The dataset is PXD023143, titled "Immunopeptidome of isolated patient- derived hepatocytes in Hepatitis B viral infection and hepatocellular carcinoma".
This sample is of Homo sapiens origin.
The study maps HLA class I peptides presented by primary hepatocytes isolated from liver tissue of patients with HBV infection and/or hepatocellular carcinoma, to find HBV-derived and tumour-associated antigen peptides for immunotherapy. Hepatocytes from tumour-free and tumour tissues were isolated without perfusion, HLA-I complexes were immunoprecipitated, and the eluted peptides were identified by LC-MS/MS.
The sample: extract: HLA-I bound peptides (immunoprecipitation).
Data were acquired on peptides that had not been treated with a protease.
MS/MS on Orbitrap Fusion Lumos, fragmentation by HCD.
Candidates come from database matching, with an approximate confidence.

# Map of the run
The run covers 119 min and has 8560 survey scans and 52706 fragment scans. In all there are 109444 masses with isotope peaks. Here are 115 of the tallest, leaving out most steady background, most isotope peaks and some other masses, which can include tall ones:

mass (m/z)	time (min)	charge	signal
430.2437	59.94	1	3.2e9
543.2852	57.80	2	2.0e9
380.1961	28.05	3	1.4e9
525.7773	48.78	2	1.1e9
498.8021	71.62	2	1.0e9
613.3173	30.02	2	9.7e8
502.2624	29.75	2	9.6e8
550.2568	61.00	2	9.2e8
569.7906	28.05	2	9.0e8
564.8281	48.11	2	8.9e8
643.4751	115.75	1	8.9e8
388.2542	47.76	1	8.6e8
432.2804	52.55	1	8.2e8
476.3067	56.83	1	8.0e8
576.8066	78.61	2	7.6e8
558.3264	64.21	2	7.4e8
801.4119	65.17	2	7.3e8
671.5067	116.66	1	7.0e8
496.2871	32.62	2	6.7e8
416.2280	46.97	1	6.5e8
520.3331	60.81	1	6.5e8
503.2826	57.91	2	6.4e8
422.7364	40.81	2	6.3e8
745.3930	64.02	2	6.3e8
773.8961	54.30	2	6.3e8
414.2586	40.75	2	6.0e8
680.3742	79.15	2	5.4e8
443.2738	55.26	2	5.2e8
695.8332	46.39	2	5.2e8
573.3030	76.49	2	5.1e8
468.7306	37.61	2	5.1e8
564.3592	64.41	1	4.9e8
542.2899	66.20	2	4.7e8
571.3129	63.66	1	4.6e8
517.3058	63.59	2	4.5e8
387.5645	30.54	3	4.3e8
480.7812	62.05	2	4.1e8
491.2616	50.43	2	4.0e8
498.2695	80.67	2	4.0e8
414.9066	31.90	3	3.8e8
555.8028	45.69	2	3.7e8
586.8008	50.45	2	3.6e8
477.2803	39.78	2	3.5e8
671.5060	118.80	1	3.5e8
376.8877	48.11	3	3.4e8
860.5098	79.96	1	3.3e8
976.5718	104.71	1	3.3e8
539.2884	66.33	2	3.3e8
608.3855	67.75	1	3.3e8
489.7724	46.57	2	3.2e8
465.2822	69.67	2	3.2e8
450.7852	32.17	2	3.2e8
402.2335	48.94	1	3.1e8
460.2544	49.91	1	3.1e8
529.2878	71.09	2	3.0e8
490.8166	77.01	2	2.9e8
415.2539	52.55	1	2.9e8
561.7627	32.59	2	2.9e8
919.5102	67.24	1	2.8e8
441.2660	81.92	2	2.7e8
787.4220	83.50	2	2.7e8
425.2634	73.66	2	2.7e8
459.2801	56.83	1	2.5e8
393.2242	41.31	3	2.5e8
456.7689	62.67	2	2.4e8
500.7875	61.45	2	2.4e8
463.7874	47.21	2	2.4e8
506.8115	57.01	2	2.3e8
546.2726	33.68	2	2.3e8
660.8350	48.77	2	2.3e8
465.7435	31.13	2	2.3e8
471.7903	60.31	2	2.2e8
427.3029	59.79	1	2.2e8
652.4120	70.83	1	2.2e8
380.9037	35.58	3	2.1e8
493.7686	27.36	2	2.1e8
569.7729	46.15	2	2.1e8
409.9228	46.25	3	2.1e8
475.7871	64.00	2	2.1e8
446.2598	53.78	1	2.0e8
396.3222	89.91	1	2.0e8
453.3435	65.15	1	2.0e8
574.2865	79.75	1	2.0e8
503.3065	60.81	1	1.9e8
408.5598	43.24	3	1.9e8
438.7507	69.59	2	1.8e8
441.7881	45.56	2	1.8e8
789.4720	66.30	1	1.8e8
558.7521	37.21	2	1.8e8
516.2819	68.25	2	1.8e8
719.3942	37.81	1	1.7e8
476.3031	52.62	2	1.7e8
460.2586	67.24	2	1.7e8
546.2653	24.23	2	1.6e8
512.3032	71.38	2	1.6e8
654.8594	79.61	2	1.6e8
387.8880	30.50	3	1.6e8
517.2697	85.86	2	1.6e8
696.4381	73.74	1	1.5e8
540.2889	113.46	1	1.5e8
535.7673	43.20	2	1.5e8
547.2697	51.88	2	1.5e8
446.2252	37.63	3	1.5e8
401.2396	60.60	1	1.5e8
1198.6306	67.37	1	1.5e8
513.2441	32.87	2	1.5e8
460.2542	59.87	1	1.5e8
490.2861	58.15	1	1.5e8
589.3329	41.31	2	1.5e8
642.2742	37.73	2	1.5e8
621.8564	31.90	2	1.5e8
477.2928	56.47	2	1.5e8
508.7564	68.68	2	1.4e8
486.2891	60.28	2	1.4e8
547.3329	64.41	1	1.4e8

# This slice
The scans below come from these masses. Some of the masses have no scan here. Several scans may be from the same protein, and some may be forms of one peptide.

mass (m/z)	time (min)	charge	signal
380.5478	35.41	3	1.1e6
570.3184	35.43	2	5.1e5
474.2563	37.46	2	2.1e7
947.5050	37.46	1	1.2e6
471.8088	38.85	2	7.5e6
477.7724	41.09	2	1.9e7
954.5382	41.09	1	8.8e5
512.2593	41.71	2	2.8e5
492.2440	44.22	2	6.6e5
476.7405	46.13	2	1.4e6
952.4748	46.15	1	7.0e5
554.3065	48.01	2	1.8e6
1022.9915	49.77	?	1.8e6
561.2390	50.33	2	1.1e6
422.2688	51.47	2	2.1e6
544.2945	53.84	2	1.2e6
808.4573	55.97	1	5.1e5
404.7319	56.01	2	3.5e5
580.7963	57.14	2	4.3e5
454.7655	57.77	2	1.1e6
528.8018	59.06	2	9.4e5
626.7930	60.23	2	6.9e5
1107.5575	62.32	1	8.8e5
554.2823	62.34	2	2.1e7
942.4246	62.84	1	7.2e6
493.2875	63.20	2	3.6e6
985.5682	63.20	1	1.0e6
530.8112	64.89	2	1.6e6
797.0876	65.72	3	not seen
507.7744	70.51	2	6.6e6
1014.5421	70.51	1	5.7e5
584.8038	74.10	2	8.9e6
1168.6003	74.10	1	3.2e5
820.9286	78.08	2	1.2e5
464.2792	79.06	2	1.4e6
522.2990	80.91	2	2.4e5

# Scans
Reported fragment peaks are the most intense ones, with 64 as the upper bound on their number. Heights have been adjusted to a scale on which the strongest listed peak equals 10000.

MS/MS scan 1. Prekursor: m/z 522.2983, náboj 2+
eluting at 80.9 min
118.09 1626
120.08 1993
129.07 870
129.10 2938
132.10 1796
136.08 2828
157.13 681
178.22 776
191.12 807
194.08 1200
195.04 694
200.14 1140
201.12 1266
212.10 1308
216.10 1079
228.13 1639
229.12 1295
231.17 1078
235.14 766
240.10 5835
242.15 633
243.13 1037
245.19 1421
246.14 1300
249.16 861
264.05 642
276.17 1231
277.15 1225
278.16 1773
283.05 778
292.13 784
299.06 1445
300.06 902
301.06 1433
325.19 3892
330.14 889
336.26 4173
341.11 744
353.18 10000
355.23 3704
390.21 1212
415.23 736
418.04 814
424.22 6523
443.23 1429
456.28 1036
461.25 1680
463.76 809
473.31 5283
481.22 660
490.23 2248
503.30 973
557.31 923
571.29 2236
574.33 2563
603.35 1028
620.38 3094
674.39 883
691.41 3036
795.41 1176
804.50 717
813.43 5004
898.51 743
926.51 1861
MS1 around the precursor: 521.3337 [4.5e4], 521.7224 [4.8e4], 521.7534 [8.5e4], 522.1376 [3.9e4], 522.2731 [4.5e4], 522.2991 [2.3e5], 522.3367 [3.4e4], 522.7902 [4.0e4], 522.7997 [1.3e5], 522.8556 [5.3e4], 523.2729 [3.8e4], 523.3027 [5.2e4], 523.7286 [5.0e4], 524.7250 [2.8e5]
Interpreted peaks:
  118.09 y1
  231.17 y2
  473.31 y4
  620.38 y5
  691.41 y6
  804.50 y7
  240.10 b2
  353.18 b3
  424.22 b4
  571.29 b5
  813.43 b7
  926.51 b8
  463.76 b8^2
  456.28 y4-NH3
  603.35 y5-NH3
  674.39 y6-NH3
  795.41 b7-H2O
  212.10 a2
  325.19 a3
  898.51 a8
  200.14 int. NL-CO
  228.13 int. NL
  242.15 int. QI
  276.17 int. FK
  390.21 int. FKN
  461.25 int. AFKN
  503.30 int. FKNL
  120.08 imm(F)
Best candidate: [Gln->pyro-Glu]-QQIAFKNLV
Confidence: 0.99

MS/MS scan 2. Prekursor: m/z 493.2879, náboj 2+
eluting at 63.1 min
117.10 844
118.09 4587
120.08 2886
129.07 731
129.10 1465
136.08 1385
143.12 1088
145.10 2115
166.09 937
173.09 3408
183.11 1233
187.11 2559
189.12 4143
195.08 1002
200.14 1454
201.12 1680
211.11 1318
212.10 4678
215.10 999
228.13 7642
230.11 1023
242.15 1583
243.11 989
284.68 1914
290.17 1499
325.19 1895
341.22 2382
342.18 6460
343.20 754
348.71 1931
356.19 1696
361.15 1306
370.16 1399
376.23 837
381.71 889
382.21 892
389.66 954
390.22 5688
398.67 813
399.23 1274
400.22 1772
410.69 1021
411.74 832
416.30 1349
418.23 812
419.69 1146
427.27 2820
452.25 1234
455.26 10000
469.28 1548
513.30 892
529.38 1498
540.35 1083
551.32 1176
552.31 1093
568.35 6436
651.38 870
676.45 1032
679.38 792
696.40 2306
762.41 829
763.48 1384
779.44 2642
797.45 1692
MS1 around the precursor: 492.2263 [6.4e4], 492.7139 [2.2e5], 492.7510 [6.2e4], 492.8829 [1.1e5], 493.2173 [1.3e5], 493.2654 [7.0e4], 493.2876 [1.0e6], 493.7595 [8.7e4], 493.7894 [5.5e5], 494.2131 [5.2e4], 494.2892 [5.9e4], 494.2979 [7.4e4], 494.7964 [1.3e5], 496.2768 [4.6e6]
Interpreted peaks:
  118.09 y1
  189.12 y2
  290.17 y3
  418.23 y4
  228.13 b2
  342.18 b3
  455.26 b4
  568.35 b5
  696.40 b6
  797.45 b7
  400.22 y4-H2O
  513.30 y5-H2O
  211.11 b2-NH3
  551.32 b5-NH3
  679.38 b6-NH3
  779.44 b7-H2O
  200.14 a2
  427.27 a4
  540.35 a5
  145.10 int. TA-CO
  173.09 int. TA
  212.10 int. QT-H2O
  230.11 int. QT
  242.15 int. IQ
  243.11 int. QN
  325.19 int. IQT-H2O
  341.22 int. NII
  343.20 int. IQT
  356.19 int. QNI
  469.28 int. QNII
Best candidate: VQNIIQTAV
Confidence: 0.99

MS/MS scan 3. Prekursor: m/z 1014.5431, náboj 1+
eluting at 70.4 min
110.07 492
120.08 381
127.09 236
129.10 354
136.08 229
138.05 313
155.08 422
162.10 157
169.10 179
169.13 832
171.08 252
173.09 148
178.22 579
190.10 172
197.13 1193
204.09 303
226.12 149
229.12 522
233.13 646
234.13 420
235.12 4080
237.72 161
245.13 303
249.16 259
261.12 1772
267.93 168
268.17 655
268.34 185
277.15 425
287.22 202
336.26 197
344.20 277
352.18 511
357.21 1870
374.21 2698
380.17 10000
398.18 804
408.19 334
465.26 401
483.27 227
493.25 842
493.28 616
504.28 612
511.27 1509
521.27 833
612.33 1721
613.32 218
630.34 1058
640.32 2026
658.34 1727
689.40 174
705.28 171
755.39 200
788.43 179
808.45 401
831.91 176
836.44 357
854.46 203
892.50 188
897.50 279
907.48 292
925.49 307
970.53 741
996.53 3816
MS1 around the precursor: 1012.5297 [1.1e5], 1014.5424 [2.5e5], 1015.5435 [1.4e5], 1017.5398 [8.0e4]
Interpreted peaks:
  357.21 y4
  504.28 y5
  235.12 b2
  398.18 b3
  511.27 b4
  658.34 b5
  854.46 b7
  925.49 b8
  493.25 b4-H2O
  640.32 b5-H2O
  836.44 b7-H2O
  907.48 b8-H2O
  483.27 a4
  630.34 a5
  897.50 a8
  996.53 prec-H2O
  268.17 int. PVA
  344.20 int. FPV
  374.21 int. PYL
  521.27 int. PYLF
  110.07 imm(H)
  120.08 imm(F)
  136.08 imm(Y)
Best candidate: HPYLFPVAA
Confidence: 0.99

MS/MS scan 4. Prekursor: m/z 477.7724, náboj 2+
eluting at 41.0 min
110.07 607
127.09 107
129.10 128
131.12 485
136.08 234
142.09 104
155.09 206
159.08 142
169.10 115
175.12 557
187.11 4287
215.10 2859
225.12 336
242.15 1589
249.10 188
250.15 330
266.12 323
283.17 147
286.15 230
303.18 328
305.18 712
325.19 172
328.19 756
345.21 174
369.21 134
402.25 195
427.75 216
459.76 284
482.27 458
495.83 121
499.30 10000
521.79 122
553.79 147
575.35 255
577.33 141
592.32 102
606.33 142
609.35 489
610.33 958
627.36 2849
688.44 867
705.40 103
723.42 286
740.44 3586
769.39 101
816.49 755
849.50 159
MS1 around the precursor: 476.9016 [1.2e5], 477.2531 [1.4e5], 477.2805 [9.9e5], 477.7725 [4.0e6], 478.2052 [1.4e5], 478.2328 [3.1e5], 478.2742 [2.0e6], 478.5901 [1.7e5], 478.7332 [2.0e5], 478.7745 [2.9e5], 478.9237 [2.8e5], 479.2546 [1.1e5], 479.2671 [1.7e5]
Interpreted peaks:
  175.12 y1
  303.18 y2
  402.25 y3
  499.30 y4
  250.15 y4^2
  627.36 y5
  740.44 y6
  215.10 b2
  328.19 b3
  286.15 y2-NH3
  482.27 y4-NH3
  610.33 y5-NH3
  723.42 y6-NH3
  187.11 a2
  242.15 int. LQ
  325.19 int. QPV
Best candidate: DVLQPVQR
Confidence: 0.99

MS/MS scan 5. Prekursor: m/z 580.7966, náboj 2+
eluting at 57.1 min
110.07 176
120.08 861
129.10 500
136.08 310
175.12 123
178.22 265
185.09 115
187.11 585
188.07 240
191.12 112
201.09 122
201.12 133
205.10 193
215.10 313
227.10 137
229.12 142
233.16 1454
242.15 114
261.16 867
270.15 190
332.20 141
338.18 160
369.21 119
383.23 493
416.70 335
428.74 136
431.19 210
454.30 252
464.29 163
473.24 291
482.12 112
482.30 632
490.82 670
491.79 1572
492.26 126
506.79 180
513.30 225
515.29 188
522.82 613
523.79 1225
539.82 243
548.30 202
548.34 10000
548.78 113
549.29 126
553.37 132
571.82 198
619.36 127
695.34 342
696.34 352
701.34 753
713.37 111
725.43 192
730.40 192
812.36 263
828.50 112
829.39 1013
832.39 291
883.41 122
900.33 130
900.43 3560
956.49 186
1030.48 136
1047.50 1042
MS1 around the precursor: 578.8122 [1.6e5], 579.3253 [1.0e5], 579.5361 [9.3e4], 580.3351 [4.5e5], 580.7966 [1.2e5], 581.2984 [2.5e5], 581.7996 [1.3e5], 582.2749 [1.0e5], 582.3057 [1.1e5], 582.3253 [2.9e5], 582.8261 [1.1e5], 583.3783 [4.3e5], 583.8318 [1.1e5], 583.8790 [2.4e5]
Interpreted peaks:
  205.10 y1
  431.19 y3
  701.34 y5
  829.39 y6
  900.43 y7
  1047.50 y8
  261.16 b2
  332.20 b3
  730.40 b6
  956.49 b8
  812.36 y6-NH3
  883.41 y7-NH3
  1030.48 y8-NH3
  713.37 b6-NH3
  233.16 a2
  120.08 imm(F)
Best candidate: IFAQNRPEW
Confidence: 0.99

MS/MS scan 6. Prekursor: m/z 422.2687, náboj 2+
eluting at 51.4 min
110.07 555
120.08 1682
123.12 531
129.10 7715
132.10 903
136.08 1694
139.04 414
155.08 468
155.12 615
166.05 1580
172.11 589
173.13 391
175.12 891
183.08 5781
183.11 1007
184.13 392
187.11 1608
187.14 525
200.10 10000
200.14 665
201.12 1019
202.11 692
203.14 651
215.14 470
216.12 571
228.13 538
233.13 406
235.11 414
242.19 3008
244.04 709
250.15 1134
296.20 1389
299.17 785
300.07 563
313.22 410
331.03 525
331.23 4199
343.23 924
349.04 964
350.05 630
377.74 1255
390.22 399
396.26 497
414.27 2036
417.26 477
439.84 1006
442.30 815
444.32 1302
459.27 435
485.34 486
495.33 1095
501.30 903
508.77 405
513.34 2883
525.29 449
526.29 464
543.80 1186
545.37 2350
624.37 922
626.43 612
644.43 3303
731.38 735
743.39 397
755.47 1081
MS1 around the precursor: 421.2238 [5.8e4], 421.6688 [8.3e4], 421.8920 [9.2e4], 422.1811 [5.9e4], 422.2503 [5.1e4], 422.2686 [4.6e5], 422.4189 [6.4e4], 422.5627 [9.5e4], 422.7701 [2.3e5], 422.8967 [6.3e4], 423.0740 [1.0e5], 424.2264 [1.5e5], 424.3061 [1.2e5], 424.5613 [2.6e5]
Interpreted peaks:
  132.10 y1
  203.14 y2
  331.23 y3
  444.32 y4
  545.37 y5
  644.43 y6
  200.10 b2
  299.17 b3
  313.22 y3-H2O
  626.43 y6-H2O
  755.47 y7-NH3
  377.74 y7-H2O^2
  183.08 b2-NH3
  624.37 b6-NH3
  172.11 a2
  173.13 int. VT-CO
  183.11 int. VT-H2O
  187.14 int. TL-CO
  200.14 int. KA
  201.12 int. VT
  215.14 int. TL
  228.13 int. QV
  242.19 int. LK
  343.23 int. TLK
  414.27 int. TLKA
  442.30 int. VTLK
Best candidate: AQVTLKAI
Confidence: 0.99

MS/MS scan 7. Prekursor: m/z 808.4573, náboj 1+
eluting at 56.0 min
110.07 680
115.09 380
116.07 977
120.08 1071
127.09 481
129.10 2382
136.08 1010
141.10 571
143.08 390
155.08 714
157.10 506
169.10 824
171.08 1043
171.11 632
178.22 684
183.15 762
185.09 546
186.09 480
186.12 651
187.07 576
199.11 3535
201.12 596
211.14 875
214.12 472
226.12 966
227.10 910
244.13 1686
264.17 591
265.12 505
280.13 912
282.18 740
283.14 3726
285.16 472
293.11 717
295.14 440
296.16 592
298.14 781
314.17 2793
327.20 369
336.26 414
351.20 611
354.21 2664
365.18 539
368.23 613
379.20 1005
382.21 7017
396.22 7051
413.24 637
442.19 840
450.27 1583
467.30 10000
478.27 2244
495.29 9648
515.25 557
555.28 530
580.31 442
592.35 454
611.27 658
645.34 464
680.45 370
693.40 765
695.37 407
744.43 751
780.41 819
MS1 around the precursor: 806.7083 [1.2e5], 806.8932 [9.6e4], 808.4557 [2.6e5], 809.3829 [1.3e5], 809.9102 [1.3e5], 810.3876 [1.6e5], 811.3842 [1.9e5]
Interpreted peaks:
  116.07 y1
  314.17 y3
  413.24 y4
  695.37 y7
  211.14 b2
  282.18 b3
  396.22 b4
  495.29 b5
  592.35 b6
  693.40 b7
  199.11 y2-H2O
  296.16 y3-H2O
  580.31 y6-H2O
  379.20 b4-NH3
  478.27 b5-NH3
  183.15 a2
  368.23 a4
  467.30 a5
  283.14 int. PAN
  285.16 int. ANV
  382.21 int. PANV
Best candidate: LPANVPTP
Confidence: 0.99

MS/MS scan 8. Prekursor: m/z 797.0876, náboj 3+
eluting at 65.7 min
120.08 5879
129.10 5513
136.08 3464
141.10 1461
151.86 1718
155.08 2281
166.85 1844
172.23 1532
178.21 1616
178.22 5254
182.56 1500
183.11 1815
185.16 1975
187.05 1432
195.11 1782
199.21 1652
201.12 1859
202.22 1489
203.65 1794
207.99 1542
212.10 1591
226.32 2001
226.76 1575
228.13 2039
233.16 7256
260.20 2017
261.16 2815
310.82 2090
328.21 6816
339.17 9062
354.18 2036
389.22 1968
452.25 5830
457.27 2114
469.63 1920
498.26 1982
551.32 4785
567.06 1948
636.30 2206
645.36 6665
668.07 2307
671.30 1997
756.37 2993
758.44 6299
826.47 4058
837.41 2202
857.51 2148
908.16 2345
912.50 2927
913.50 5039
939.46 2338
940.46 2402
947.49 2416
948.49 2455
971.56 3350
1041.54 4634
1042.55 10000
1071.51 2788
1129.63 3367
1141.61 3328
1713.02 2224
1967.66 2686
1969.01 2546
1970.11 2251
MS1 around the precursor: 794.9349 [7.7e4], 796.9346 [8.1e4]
Interpreted peaks: no assignments
Best candidate: none found

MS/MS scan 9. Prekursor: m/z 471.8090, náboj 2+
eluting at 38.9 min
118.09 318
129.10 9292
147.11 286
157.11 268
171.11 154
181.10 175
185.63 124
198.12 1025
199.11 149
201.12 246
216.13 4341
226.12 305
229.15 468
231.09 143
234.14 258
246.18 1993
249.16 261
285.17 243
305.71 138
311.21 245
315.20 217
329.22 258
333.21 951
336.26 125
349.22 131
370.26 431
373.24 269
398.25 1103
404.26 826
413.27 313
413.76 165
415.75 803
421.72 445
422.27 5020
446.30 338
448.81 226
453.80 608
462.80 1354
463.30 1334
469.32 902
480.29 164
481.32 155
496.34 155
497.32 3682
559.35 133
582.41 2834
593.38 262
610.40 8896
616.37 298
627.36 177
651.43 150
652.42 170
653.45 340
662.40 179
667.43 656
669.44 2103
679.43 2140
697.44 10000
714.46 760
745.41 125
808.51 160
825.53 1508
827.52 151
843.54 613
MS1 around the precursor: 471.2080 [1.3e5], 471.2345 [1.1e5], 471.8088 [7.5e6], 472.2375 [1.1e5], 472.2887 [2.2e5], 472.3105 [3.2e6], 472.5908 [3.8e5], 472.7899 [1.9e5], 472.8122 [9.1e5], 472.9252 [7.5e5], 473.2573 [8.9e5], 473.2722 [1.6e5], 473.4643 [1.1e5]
Interpreted peaks:
  118.09 y1
  246.18 y2
  333.21 y3
  446.30 y4
  285.17 b2
  398.25 b3
  497.32 b4
  249.16 b4^2
  610.40 b5
  305.71 b5^2
  697.44 b6
  349.22 b6^2
  825.53 b7
  413.27 b7^2
  229.15 y2-NH3
  315.20 y3-H2O
  480.29 b4-NH3
  593.38 b5-NH3
  679.43 b6-H2O
  808.51 b7-NH3
  404.26 b7-H2O^2
  370.26 a3
  469.32 a4
  582.41 a5
  669.44 a6
  462.80 prec-H2O^2
  463.30 prec-NH3^2
  198.12 int. SK-H2O
  201.12 int. LS
  216.13 int. SK
  311.21 int. LSK-H2O
  329.22 int. LSK
Best candidate: RQIVLSKV
Confidence: 0.95

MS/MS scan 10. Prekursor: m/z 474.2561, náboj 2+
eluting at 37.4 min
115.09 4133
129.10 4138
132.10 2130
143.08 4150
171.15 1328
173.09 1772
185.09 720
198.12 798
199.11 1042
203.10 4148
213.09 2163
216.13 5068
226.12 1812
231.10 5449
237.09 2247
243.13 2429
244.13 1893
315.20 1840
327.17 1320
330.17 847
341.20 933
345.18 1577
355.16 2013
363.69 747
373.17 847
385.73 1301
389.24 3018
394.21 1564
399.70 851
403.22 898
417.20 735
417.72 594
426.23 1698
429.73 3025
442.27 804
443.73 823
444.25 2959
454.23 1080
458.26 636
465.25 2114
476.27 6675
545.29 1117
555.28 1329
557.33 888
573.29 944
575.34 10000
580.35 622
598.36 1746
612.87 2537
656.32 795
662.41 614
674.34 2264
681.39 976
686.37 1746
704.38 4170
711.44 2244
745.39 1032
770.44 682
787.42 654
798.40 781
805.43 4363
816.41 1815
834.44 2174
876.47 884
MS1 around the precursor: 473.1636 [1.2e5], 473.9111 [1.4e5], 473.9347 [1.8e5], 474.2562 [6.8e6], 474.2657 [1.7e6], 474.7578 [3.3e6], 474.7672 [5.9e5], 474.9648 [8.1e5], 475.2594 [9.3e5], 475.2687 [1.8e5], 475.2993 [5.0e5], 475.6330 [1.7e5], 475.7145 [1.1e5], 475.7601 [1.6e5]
Interpreted peaks:
  132.10 y1
  389.24 y3
  476.27 y4
  575.34 y5
  704.38 y6
  805.43 y7
  403.22 y7^2
  876.47 y8
  143.08 b2
  244.13 b3
  373.17 b4
  816.41 b8
  243.13 y2-H2O
  458.26 y4-H2O
  557.33 y5-H2O
  686.37 y6-H2O
  787.42 y7-H2O
  394.21 y7-H2O^2
  429.73 y8-H2O^2
  226.12 b3-H2O
  355.16 b4-H2O
  454.23 b5-H2O
  798.40 b8-H2O
  399.70 b8-H2O^2
  115.09 a2
  216.13 a3
  345.18 a4
  465.25 prec-H2O^2
  173.09 int. AT
  203.10 int. TE-CO
  213.09 int. TE-H2O
  231.10 int. TE
  315.20 int. VSK
  330.17 int. TEV
  417.20 int. TEVS
  444.25 int. EVSK
Best candidate: AATEVSKEL
Confidence: 0.99

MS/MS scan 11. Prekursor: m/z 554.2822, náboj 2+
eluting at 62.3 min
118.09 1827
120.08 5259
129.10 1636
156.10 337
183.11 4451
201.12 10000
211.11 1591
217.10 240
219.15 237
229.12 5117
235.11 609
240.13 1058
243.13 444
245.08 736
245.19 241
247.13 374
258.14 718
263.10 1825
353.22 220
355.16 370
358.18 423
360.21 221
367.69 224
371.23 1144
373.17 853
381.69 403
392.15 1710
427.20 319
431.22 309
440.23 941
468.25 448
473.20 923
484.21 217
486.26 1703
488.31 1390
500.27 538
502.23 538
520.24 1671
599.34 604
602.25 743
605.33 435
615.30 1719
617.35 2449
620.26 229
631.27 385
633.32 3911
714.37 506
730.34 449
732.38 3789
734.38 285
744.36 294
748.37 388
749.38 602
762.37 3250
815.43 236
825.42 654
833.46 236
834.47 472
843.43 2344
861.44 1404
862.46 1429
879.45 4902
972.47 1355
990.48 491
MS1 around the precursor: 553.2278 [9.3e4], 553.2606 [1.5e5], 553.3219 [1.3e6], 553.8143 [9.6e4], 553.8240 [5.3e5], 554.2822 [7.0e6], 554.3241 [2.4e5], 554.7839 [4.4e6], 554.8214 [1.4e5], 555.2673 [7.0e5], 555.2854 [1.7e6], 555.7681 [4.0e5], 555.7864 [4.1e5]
Interpreted peaks:
  118.09 y1
  247.13 y2
  360.21 y3
  488.31 y4
  617.35 y5
  732.38 y6
  879.45 y7
  440.23 y7^2
  229.12 b2
  620.26 b5
  861.44 b7
  431.22 b7^2
  990.48 b8
  599.34 y5-H2O
  714.37 y6-H2O
  211.11 b2-H2O
  358.18 b3-H2O
  473.20 b4-H2O
  602.25 b5-H2O
  730.34 b6-H2O
  843.43 b7-H2O
  972.47 b8-H2O
  201.12 a2
  235.11 int. FD-CO
  240.13 int. EK-H2O
  243.13 int. IE
  245.08 int. DE
  258.14 int. EK
  263.10 int. FD
  353.22 int. EKI-H2O
  355.16 int. DEK-H2O
  371.23 int. EKI
  373.17 int. DEK
  392.15 int. FDE
  486.26 int. DEKI
  500.27 int. EKIE
  520.24 int. FDEK
  120.08 imm(F)
Best candidate: EVFDEKIEV
Confidence: 0.99

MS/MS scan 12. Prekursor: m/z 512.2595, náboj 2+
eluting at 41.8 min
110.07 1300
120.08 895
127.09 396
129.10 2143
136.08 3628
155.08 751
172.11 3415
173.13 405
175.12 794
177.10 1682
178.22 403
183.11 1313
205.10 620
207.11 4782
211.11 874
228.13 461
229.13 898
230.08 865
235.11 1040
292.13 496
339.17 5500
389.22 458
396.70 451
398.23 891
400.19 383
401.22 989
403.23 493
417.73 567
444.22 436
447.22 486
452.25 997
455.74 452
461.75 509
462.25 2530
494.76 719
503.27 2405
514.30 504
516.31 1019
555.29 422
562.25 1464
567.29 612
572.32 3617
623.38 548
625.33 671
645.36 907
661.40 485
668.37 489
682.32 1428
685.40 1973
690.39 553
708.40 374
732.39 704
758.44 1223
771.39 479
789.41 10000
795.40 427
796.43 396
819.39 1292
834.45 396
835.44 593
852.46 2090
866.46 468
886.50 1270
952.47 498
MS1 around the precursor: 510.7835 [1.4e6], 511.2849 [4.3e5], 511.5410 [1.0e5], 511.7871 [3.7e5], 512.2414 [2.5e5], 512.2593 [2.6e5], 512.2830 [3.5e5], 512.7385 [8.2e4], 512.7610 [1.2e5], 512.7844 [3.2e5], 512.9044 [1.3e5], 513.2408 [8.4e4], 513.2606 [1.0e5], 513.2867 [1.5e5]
Interpreted peaks:
  175.12 y1
  403.23 y3
  516.31 y4
  645.36 y5
  732.39 y6
  789.41 y7
  952.47 y8
  235.11 b2
  292.13 b3
  771.39 y7-H2O
  207.11 a2
  136.08 imm(Y)
Best candidate: AYGSELVER
Confidence: 0.99

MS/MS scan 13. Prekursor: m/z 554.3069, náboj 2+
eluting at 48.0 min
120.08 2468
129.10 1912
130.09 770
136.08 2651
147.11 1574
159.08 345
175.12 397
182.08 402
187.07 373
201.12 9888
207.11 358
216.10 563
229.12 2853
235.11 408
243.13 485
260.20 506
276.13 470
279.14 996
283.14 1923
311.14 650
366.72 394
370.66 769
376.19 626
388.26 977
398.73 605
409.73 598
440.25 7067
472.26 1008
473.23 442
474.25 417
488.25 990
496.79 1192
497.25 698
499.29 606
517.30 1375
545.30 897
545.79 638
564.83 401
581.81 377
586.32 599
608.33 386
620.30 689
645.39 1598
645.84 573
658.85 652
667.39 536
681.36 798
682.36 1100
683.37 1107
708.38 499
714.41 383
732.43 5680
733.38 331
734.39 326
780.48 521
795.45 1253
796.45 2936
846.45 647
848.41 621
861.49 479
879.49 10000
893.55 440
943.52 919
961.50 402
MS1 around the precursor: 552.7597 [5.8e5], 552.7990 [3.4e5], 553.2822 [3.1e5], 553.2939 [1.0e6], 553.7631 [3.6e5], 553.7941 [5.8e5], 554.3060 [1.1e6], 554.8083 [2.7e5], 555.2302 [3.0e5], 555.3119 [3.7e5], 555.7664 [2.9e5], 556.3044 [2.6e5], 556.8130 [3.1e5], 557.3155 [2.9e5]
Interpreted peaks:
  147.11 y1
  260.20 y2
  388.26 y4
  517.30 y5
  645.39 y6
  732.43 y7
  366.72 y7^2
  879.49 y8
  440.25 y8^2
  496.79 y9^2
  229.12 b2
  376.19 b3
  848.41 b8
  961.50 b9
  129.10 y1-H2O
  130.09 y1-NH3
  499.29 y5-H2O
  714.41 y7-H2O
  861.49 y8-H2O
  201.12 a2
  545.30 prec-H2O^2
  545.79 prec-NH3^2
  159.08 int. EG-CO
  187.07 int. EG
  207.11 int. FS-CO
  235.11 int. FS
  120.08 imm(F)
Best candidate: DIFSKEGALK
Confidence: 0.99

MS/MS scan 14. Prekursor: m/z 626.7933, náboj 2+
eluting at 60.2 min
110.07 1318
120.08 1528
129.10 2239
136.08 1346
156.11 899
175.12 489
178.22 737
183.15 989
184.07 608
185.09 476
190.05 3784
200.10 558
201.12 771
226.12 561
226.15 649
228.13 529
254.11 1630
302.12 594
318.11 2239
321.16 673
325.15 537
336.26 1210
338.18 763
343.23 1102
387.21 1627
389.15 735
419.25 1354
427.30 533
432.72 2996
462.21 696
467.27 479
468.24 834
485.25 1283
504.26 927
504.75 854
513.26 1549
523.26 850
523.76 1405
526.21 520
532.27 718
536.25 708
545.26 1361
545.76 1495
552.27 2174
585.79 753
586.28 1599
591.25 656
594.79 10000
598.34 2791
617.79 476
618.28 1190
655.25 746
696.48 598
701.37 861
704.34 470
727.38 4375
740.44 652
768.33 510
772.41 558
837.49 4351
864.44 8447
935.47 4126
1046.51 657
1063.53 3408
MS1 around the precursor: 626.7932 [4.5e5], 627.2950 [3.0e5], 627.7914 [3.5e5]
Interpreted peaks:
  338.18 y2
  485.25 y3
  598.34 y4
  727.38 y5
  864.44 y6
  432.72 y6^2
  935.47 y7
  468.24 y7^2
  1063.53 y8
  532.27 y8^2
  190.05 b1
  318.11 b2
  389.15 b3
  526.21 b4
  655.25 b5
  768.33 b6
  536.25 b8^2
  321.16 y2-NH3
  1046.51 y8-NH3
  523.26 y8-H2O^2
  523.76 y8-NH3^2
  254.11 b2-CH4SO
  325.15 b3-CH4SO
  462.21 b4-CH4SO
  591.25 b5-CH4SO
  704.34 b6-CH4SO
  594.79 prec-CH4SO^2
  617.79 prec-H2O^2
  618.28 prec-NH3^2
  200.10 int. QA
  110.07 imm(H)
  120.08 imm(F)
  136.08 imm(Y)
Best candidate: [Acetyl]-M[Oxidation]QAHELFRY
Confidence: 0.99

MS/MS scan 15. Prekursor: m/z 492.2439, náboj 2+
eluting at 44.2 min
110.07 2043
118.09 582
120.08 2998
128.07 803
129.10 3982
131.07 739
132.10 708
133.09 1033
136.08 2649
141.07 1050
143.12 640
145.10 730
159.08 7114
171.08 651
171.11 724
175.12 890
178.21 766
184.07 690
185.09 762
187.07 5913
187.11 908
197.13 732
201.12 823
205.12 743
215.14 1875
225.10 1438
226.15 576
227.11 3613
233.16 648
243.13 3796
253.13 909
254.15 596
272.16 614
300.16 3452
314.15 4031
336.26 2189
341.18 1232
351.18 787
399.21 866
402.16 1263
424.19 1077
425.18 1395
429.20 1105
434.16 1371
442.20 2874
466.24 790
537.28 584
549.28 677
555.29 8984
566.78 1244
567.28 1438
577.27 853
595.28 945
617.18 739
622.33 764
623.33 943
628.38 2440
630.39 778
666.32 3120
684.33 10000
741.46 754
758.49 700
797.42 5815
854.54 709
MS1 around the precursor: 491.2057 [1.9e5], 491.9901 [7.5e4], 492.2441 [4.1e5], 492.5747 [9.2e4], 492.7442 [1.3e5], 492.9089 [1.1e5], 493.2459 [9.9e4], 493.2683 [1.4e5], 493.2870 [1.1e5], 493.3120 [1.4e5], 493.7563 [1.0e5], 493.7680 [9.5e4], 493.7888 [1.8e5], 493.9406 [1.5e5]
Interpreted peaks:
  227.11 y2
  314.15 y3
  442.20 y4
  555.29 y5
  684.33 y6
  797.42 y7
  399.21 y7^2
  187.07 b2
  300.16 b3
  429.20 b4
  424.19 y4-H2O
  425.18 y4-NH3
  537.28 y5-H2O
  666.32 y6-H2O
  159.08 a2
  272.16 a3
  215.14 int. LE-CO
  225.10 int. SH
  243.13 int. LE
  466.24 int. LQSH
  110.07 imm(H)
Best candidate: DALELQSHA
Confidence: 0.99

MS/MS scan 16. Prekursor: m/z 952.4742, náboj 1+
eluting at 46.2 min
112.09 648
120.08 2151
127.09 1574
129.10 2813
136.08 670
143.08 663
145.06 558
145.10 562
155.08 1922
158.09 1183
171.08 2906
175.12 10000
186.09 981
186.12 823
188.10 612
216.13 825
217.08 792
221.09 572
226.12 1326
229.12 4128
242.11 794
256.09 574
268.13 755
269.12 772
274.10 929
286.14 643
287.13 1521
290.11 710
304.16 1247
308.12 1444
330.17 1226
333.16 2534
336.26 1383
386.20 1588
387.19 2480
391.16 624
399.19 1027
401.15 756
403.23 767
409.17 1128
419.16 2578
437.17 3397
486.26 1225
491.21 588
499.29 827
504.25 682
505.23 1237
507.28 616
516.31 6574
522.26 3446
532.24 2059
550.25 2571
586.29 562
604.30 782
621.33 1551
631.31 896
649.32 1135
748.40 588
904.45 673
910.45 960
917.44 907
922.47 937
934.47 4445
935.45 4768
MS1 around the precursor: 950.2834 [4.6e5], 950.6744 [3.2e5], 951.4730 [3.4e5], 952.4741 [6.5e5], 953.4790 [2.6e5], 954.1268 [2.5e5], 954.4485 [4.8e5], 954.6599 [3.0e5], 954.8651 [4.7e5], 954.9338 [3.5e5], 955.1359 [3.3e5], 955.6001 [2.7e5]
Relative to scan 12, this peptide measures about 71.04 Da lighter. Shared peaks include that scan's y1, y3 and y4. Shifted by that mass: that scan's b3 to 221.09 (b2 here).
Interpreted peaks:
  175.12 y1
  304.16 y2
  403.23 y3
  516.31 y4
  221.09 b2
  308.12 b3
  437.17 b4
  550.25 b5
  649.32 b6
  499.29 y4-NH3
  419.16 b4-H2O
  532.24 b5-H2O
  631.31 b6-H2O
  409.17 a4
  522.26 a5
  621.33 a6
  934.47 prec-H2O
  935.45 prec-NH3
  145.06 int. GS
  217.08 int. SE
  229.12 int. VE
  256.09 int. GSE-H2O
  274.10 int. GSE
  330.17 int. SEL
  387.19 int. GSEL
  112.09 imm(R-NH3)
  136.08 imm(Y)
Best candidate: YGSELVER
Confidence: 0.99

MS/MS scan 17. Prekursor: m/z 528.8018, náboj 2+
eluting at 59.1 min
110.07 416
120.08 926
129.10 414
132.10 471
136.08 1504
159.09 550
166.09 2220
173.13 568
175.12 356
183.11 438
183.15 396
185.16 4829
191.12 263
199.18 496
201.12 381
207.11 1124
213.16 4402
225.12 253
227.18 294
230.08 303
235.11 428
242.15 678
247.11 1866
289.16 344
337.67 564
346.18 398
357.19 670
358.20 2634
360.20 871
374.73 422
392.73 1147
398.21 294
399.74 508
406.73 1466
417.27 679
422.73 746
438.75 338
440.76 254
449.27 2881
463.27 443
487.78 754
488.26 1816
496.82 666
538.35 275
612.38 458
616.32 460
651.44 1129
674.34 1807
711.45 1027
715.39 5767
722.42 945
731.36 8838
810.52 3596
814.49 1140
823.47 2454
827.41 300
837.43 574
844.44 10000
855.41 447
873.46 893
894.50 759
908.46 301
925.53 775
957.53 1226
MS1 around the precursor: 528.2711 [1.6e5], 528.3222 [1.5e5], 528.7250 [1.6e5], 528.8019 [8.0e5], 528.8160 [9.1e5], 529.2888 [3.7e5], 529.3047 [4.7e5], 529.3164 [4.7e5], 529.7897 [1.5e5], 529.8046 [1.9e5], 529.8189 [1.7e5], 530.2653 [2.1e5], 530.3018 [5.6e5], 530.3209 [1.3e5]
Interpreted peaks:
  175.12 y1
  289.16 y2
  360.20 y3
  488.26 y4
  674.34 y5
  337.67 y5^2
  731.36 y6
  844.44 y7
  422.73 y7^2
  957.53 y8
  213.16 b2
  827.41 y7-NH3
  185.16 a2
  199.18 int. LL-CO
  227.18 int. LL
  357.19 int. LGW
  159.09 imm(W)
Best candidate: VLLGWQANR
Confidence: 0.99
Likely interfering peptide: VM[Oxidation]VVRNPII (2+), giving y1 132.10, b2 247.11, b3 346.18, y5 612.38, y6 711.45, b6 715.39, y7 810.52, b8 925.53

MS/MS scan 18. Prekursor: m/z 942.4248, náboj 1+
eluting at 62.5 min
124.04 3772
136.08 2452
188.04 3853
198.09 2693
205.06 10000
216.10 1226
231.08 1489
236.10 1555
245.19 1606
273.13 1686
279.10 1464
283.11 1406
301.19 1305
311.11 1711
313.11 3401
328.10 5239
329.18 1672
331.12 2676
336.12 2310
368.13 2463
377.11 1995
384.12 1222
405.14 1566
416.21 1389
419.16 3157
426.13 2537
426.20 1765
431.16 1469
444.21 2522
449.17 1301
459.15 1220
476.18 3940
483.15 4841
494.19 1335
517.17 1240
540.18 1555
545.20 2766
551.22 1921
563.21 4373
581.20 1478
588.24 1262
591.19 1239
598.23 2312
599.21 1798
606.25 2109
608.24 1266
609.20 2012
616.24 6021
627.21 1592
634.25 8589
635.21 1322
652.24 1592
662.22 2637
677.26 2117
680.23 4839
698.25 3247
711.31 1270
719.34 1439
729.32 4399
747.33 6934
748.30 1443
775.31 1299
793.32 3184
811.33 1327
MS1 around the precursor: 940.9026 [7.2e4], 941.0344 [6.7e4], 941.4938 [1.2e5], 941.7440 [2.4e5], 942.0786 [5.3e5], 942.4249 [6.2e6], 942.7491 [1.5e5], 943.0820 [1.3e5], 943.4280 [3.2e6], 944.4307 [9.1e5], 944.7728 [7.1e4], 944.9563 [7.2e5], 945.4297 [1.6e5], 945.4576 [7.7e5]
Interpreted peaks:
  245.19 y2
  205.06 b2
  368.13 b3
  483.15 b4
  540.18 b5
  627.21 b6
  698.25 b7
  811.33 b8
  419.16 b4-CH4SO
  476.18 b5-CH4SO
  563.21 b6-CH4SO
  609.20 b6-H2O
  634.25 b7-CH4SO
  680.23 b7-H2O
  747.33 b8-CH4SO
  793.32 b8-H2O
  599.21 a6
  198.09 int. GSA-H2O
  216.10 int. GSA
  329.18 int. GSAL
  331.12 int. DGSA
  336.12 int. YDG
  426.13 int. M[Oxidation]YD
  136.08 imm(Y)
Best candidate: GM[Oxidation]YDGSALI
Confidence: 0.99

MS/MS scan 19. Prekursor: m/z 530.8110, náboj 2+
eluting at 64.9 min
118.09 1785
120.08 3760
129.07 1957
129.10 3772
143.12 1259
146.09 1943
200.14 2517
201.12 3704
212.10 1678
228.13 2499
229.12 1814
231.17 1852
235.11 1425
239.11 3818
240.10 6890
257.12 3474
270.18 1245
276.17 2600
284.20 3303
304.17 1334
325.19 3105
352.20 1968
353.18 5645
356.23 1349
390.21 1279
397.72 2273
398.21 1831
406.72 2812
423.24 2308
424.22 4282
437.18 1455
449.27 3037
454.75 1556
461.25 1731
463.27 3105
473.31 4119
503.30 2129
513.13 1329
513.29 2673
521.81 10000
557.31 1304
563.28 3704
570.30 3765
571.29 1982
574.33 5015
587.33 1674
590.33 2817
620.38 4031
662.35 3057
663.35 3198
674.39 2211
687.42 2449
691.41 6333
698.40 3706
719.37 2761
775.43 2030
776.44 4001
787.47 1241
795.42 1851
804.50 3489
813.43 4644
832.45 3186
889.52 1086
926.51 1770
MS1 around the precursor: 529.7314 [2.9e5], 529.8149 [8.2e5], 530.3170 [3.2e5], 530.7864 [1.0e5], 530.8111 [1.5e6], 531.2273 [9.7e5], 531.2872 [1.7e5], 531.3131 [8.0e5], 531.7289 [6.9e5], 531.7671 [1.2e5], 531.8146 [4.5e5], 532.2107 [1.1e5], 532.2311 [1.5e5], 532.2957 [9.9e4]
Compared with scan 1, the neutral mass is about 17.03 Da heavier. The peaks in common include that scan's y1, y2, y4, y5, y6 and y7. Moved by the same mass: that scan's b2 to 257.12.
Interpreted peaks:
  118.09 y1
  231.17 y2
  473.31 y4
  620.38 y5
  691.41 y6
  804.50 y7
  257.12 b2
  674.39 y6-NH3
  787.47 y7-NH3
  239.11 b2-H2O
  240.10 b2-NH3
  352.20 b3-H2O
  353.18 b3-NH3
  423.24 b4-H2O
  424.22 b4-NH3
  570.30 b5-H2O
  571.29 b5-NH3
  698.40 b6-H2O
  813.43 b7-NH3
  406.72 b7-H2O^2
  926.51 b8-NH3
  463.27 b8-H2O^2
  521.81 prec-H2O^2
  200.14 int. NL-CO
  228.13 int. NL
  276.17 int. FK
  356.23 int. KNL
  390.21 int. FKN
  461.25 int. AFKN
  503.30 int. FKNL
  120.08 imm(F)
Best candidate: QQIAFKNLV
Confidence: 0.99

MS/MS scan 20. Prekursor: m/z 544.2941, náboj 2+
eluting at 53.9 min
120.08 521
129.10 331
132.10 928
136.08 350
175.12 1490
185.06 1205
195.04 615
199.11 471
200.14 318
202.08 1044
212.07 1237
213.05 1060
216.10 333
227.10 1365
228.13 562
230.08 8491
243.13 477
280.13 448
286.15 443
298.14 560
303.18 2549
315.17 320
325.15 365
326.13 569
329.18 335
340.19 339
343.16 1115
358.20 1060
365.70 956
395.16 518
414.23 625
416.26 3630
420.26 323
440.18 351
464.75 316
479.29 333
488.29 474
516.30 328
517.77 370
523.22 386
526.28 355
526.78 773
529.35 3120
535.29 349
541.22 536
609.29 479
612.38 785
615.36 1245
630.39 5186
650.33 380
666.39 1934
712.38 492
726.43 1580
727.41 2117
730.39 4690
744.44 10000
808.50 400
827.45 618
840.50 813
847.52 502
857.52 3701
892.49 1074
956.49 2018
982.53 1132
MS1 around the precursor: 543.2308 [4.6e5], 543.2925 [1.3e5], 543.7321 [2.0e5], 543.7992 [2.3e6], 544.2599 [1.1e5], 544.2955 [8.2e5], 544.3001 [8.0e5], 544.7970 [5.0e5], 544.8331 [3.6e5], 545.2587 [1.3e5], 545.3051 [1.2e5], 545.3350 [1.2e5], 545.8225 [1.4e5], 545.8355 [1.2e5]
Interpreted peaks:
  132.10 y1
  358.20 y3
  516.30 b4
  615.36 b5
  730.39 b6
  365.70 b6^2
  827.45 b7
  414.23 b7^2
  956.49 b8
  243.13 y2-H2O
  340.19 y3-H2O
  666.39 b6-CH4SO
  712.38 b6-H2O
  892.49 b8-CH4SO
  535.29 prec-H2O^2
Best candidate: VM[Oxidation]RIVDPEI
Confidence: 0.99

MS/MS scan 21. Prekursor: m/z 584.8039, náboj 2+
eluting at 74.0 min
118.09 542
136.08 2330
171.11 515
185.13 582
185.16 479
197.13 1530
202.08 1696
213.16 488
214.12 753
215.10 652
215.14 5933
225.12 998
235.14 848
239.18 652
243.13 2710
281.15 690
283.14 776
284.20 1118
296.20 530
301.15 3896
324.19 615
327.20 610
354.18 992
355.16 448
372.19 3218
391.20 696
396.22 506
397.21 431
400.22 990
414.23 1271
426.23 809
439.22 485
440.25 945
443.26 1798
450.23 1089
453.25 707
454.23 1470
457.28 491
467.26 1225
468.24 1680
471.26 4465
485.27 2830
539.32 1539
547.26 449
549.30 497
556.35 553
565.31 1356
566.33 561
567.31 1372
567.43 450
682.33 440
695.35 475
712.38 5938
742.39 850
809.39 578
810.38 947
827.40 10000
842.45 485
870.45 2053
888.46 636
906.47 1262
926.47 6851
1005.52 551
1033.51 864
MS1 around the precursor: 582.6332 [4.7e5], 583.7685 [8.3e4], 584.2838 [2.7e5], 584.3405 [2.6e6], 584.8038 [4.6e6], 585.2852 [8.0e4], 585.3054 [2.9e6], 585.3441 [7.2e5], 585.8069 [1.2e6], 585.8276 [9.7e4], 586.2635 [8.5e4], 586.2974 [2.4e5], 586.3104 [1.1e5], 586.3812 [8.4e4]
Interpreted peaks:
  118.09 y1
  281.15 y2
  565.31 y4
  712.38 y5
  827.40 y6
  926.47 y7
  243.13 b2
  888.46 b7
  695.35 y5-NH3
  809.39 y6-H2O
  810.38 y6-NH3
  225.12 b2-H2O
  324.19 b3-H2O
  439.22 b4-H2O
  742.39 b6-H2O
  372.19 b6-NH3^2
  870.45 b7-H2O
  1033.51 b8-H2O
  215.14 a2
  185.16 int. LV-CO
  213.16 int. LV
  215.10 int. VD
  547.26 int. DFRQ
  136.08 imm(Y)
Best candidate: ELVDFRQYV
Confidence: 0.99

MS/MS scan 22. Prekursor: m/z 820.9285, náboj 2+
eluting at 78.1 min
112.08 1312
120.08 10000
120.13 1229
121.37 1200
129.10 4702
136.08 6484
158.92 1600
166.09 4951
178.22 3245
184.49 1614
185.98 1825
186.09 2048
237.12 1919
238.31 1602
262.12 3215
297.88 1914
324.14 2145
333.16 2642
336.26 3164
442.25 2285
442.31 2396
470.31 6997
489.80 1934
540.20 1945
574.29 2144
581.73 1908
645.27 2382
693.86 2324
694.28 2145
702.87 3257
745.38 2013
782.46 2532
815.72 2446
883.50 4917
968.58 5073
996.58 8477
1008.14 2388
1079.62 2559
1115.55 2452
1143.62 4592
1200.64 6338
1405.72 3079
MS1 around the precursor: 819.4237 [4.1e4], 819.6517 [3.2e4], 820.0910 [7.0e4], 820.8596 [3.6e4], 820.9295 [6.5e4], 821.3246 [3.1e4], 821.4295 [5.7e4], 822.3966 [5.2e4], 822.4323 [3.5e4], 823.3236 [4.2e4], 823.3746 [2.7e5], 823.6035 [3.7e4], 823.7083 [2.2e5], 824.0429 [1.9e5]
Interpreted peaks:
  166.09 y1
  237.12 y2
  645.27 y6
  470.31 b4
  782.46 b7
  883.50 b8
  442.25 b8^2
  996.58 b9
  1143.62 b10
  1200.64 b11
  702.87 b13^2
  1079.62 b10-CH4SO
  693.86 b13-H2O^2
  442.31 a4
  968.58 a9
  262.12 int. GFG
  333.16 int. GFGA
  120.08 imm(F)
Best candidate: VRTLPTNTLM[Oxidation]GFGAF
Confidence: 0.99

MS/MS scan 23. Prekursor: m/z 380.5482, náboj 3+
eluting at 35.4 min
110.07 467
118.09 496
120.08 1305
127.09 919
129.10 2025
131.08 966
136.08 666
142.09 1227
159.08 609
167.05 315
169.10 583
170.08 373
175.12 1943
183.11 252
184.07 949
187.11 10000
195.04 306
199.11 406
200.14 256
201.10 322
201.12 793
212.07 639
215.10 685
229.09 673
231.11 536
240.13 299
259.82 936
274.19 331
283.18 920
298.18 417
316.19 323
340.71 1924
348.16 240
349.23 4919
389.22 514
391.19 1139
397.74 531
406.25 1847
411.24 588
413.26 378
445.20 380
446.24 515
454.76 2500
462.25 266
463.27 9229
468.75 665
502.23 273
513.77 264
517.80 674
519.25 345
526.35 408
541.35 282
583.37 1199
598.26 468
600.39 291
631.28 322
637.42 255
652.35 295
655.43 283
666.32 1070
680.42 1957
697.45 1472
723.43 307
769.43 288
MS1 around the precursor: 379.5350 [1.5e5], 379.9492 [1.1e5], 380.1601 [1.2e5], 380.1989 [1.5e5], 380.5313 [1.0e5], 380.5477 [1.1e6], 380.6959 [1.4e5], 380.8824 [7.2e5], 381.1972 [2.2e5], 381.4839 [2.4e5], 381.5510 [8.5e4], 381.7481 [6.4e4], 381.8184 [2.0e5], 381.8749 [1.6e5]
Interpreted peaks:
  175.12 y1
  274.19 y2
  600.39 y5
  697.45 y6
  349.23 y6^2
  406.25 y7^2
  463.27 y8^2
  215.10 b2
  413.26 y3-NH3
  526.35 y4-NH3
  583.37 y5-NH3
  680.42 y6-NH3
  340.71 y6-NH3^2
  397.74 y7-NH3^2
  454.76 y8-NH3^2
  187.11 a2
  201.10 int. NN-CO
  229.09 int. NN
Best candidate: DVNNPGLRVR
Confidence: 0.99

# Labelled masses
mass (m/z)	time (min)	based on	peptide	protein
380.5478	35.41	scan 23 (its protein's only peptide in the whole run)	DVNNPGLRVR	CDK5RAP1 (rests on one peptide)
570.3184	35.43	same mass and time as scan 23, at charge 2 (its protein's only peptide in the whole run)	DVNNPGLRVR	CDK5RAP1 (rests on one peptide)
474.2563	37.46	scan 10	AATEVSKEL	AKAP12
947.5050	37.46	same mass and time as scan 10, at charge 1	AATEVSKEL	AKAP12
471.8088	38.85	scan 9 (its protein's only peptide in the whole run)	RQIVLSKV	NLN (rests on one peptide)
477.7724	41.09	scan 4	DVLQPVQR	AKAP12
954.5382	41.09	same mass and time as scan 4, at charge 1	DVLQPVQR	AKAP12
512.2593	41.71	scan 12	AYGSELVER	ACSL1
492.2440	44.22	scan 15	DALELQSHA	AKAP12
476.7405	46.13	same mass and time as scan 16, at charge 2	YGSELVER	ACSL1
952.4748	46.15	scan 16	YGSELVER	ACSL1
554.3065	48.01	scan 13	DIFSKEGALK	RABGAP1L
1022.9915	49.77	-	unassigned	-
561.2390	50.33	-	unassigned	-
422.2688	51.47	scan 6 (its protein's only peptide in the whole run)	AQVTLKAI	MACROH2A2 (rests on one peptide)
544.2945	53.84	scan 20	VM[Oxidation]RIVDPEI	CSTF2
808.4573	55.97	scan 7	LPANVPTP	CSTF2
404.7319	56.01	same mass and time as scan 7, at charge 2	LPANVPTP	CSTF2
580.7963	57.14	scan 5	IFAQNRPEW	ACSL1 (or a close relative)
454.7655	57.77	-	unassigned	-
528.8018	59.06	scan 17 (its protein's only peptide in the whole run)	VLLGWQANR	MTLN (rests on one peptide)
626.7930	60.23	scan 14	[Acetyl]-M[Oxidation]QAHELFRY	ACSL1
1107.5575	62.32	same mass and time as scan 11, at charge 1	EVFDEKIEV	AKAP12
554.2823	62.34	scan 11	EVFDEKIEV	AKAP12
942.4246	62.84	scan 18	GM[Oxidation]YDGSALI	CHD4
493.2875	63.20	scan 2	VQNIIQTAV	AKAP12
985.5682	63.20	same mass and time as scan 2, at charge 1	VQNIIQTAV	AKAP12
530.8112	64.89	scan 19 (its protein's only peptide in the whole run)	QQIAFKNLV	TFDP3 (or a close relative) (rests on one peptide)
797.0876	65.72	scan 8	unassigned	-
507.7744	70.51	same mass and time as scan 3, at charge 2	HPYLFPVAA	CHD4 (or a close relative)
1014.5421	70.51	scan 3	HPYLFPVAA	CHD4 (or a close relative)
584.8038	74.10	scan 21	ELVDFRQYV	ACSL1
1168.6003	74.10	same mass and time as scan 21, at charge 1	ELVDFRQYV	ACSL1
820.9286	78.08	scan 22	VRTLPTNTLM[Oxidation]GFGAF	ACSL1
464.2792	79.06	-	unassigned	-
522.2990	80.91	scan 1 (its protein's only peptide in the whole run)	[Gln->pyro-Glu]-QQIAFKNLV	TFDP3 (or a close relative) (rests on one peptide)

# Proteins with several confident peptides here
- Scans 2, 4, 10, 11 and 15: 5 peptides of A-kinase anchor protein 12 (AKAP12, Q02952). These scans cover residues 402-410, 876-884, 1064-1071, 1318-1326 and 1550-1558 of its 1782 residues.
- Scans 3 and 18: 2 peptides of Chromodomain-helicase-DNA-binding protein 4 (CHD4, Q14839). These scans cover residues 1021-1029 and 1038-1046 of its 1912 residues. 1 of the peptides could also come from a close relative.
- Scans 5, 12, 14, 16, 21 and 22: 6 peptides of Long-chain-fatty-acid--CoA ligase 1 (ACSL1, P33121). These scans cover residues 1-9, 14-36, 152-160 and 229-237 of its 698 residues. 1 of the peptides could also come from a close relative.
- Scans 7 and 20: 2 peptides of Cleavage stimulation factor subunit 2 (CSTF2, P33240). These scans cover residues 178-186 and 311-318 of its 577 residues.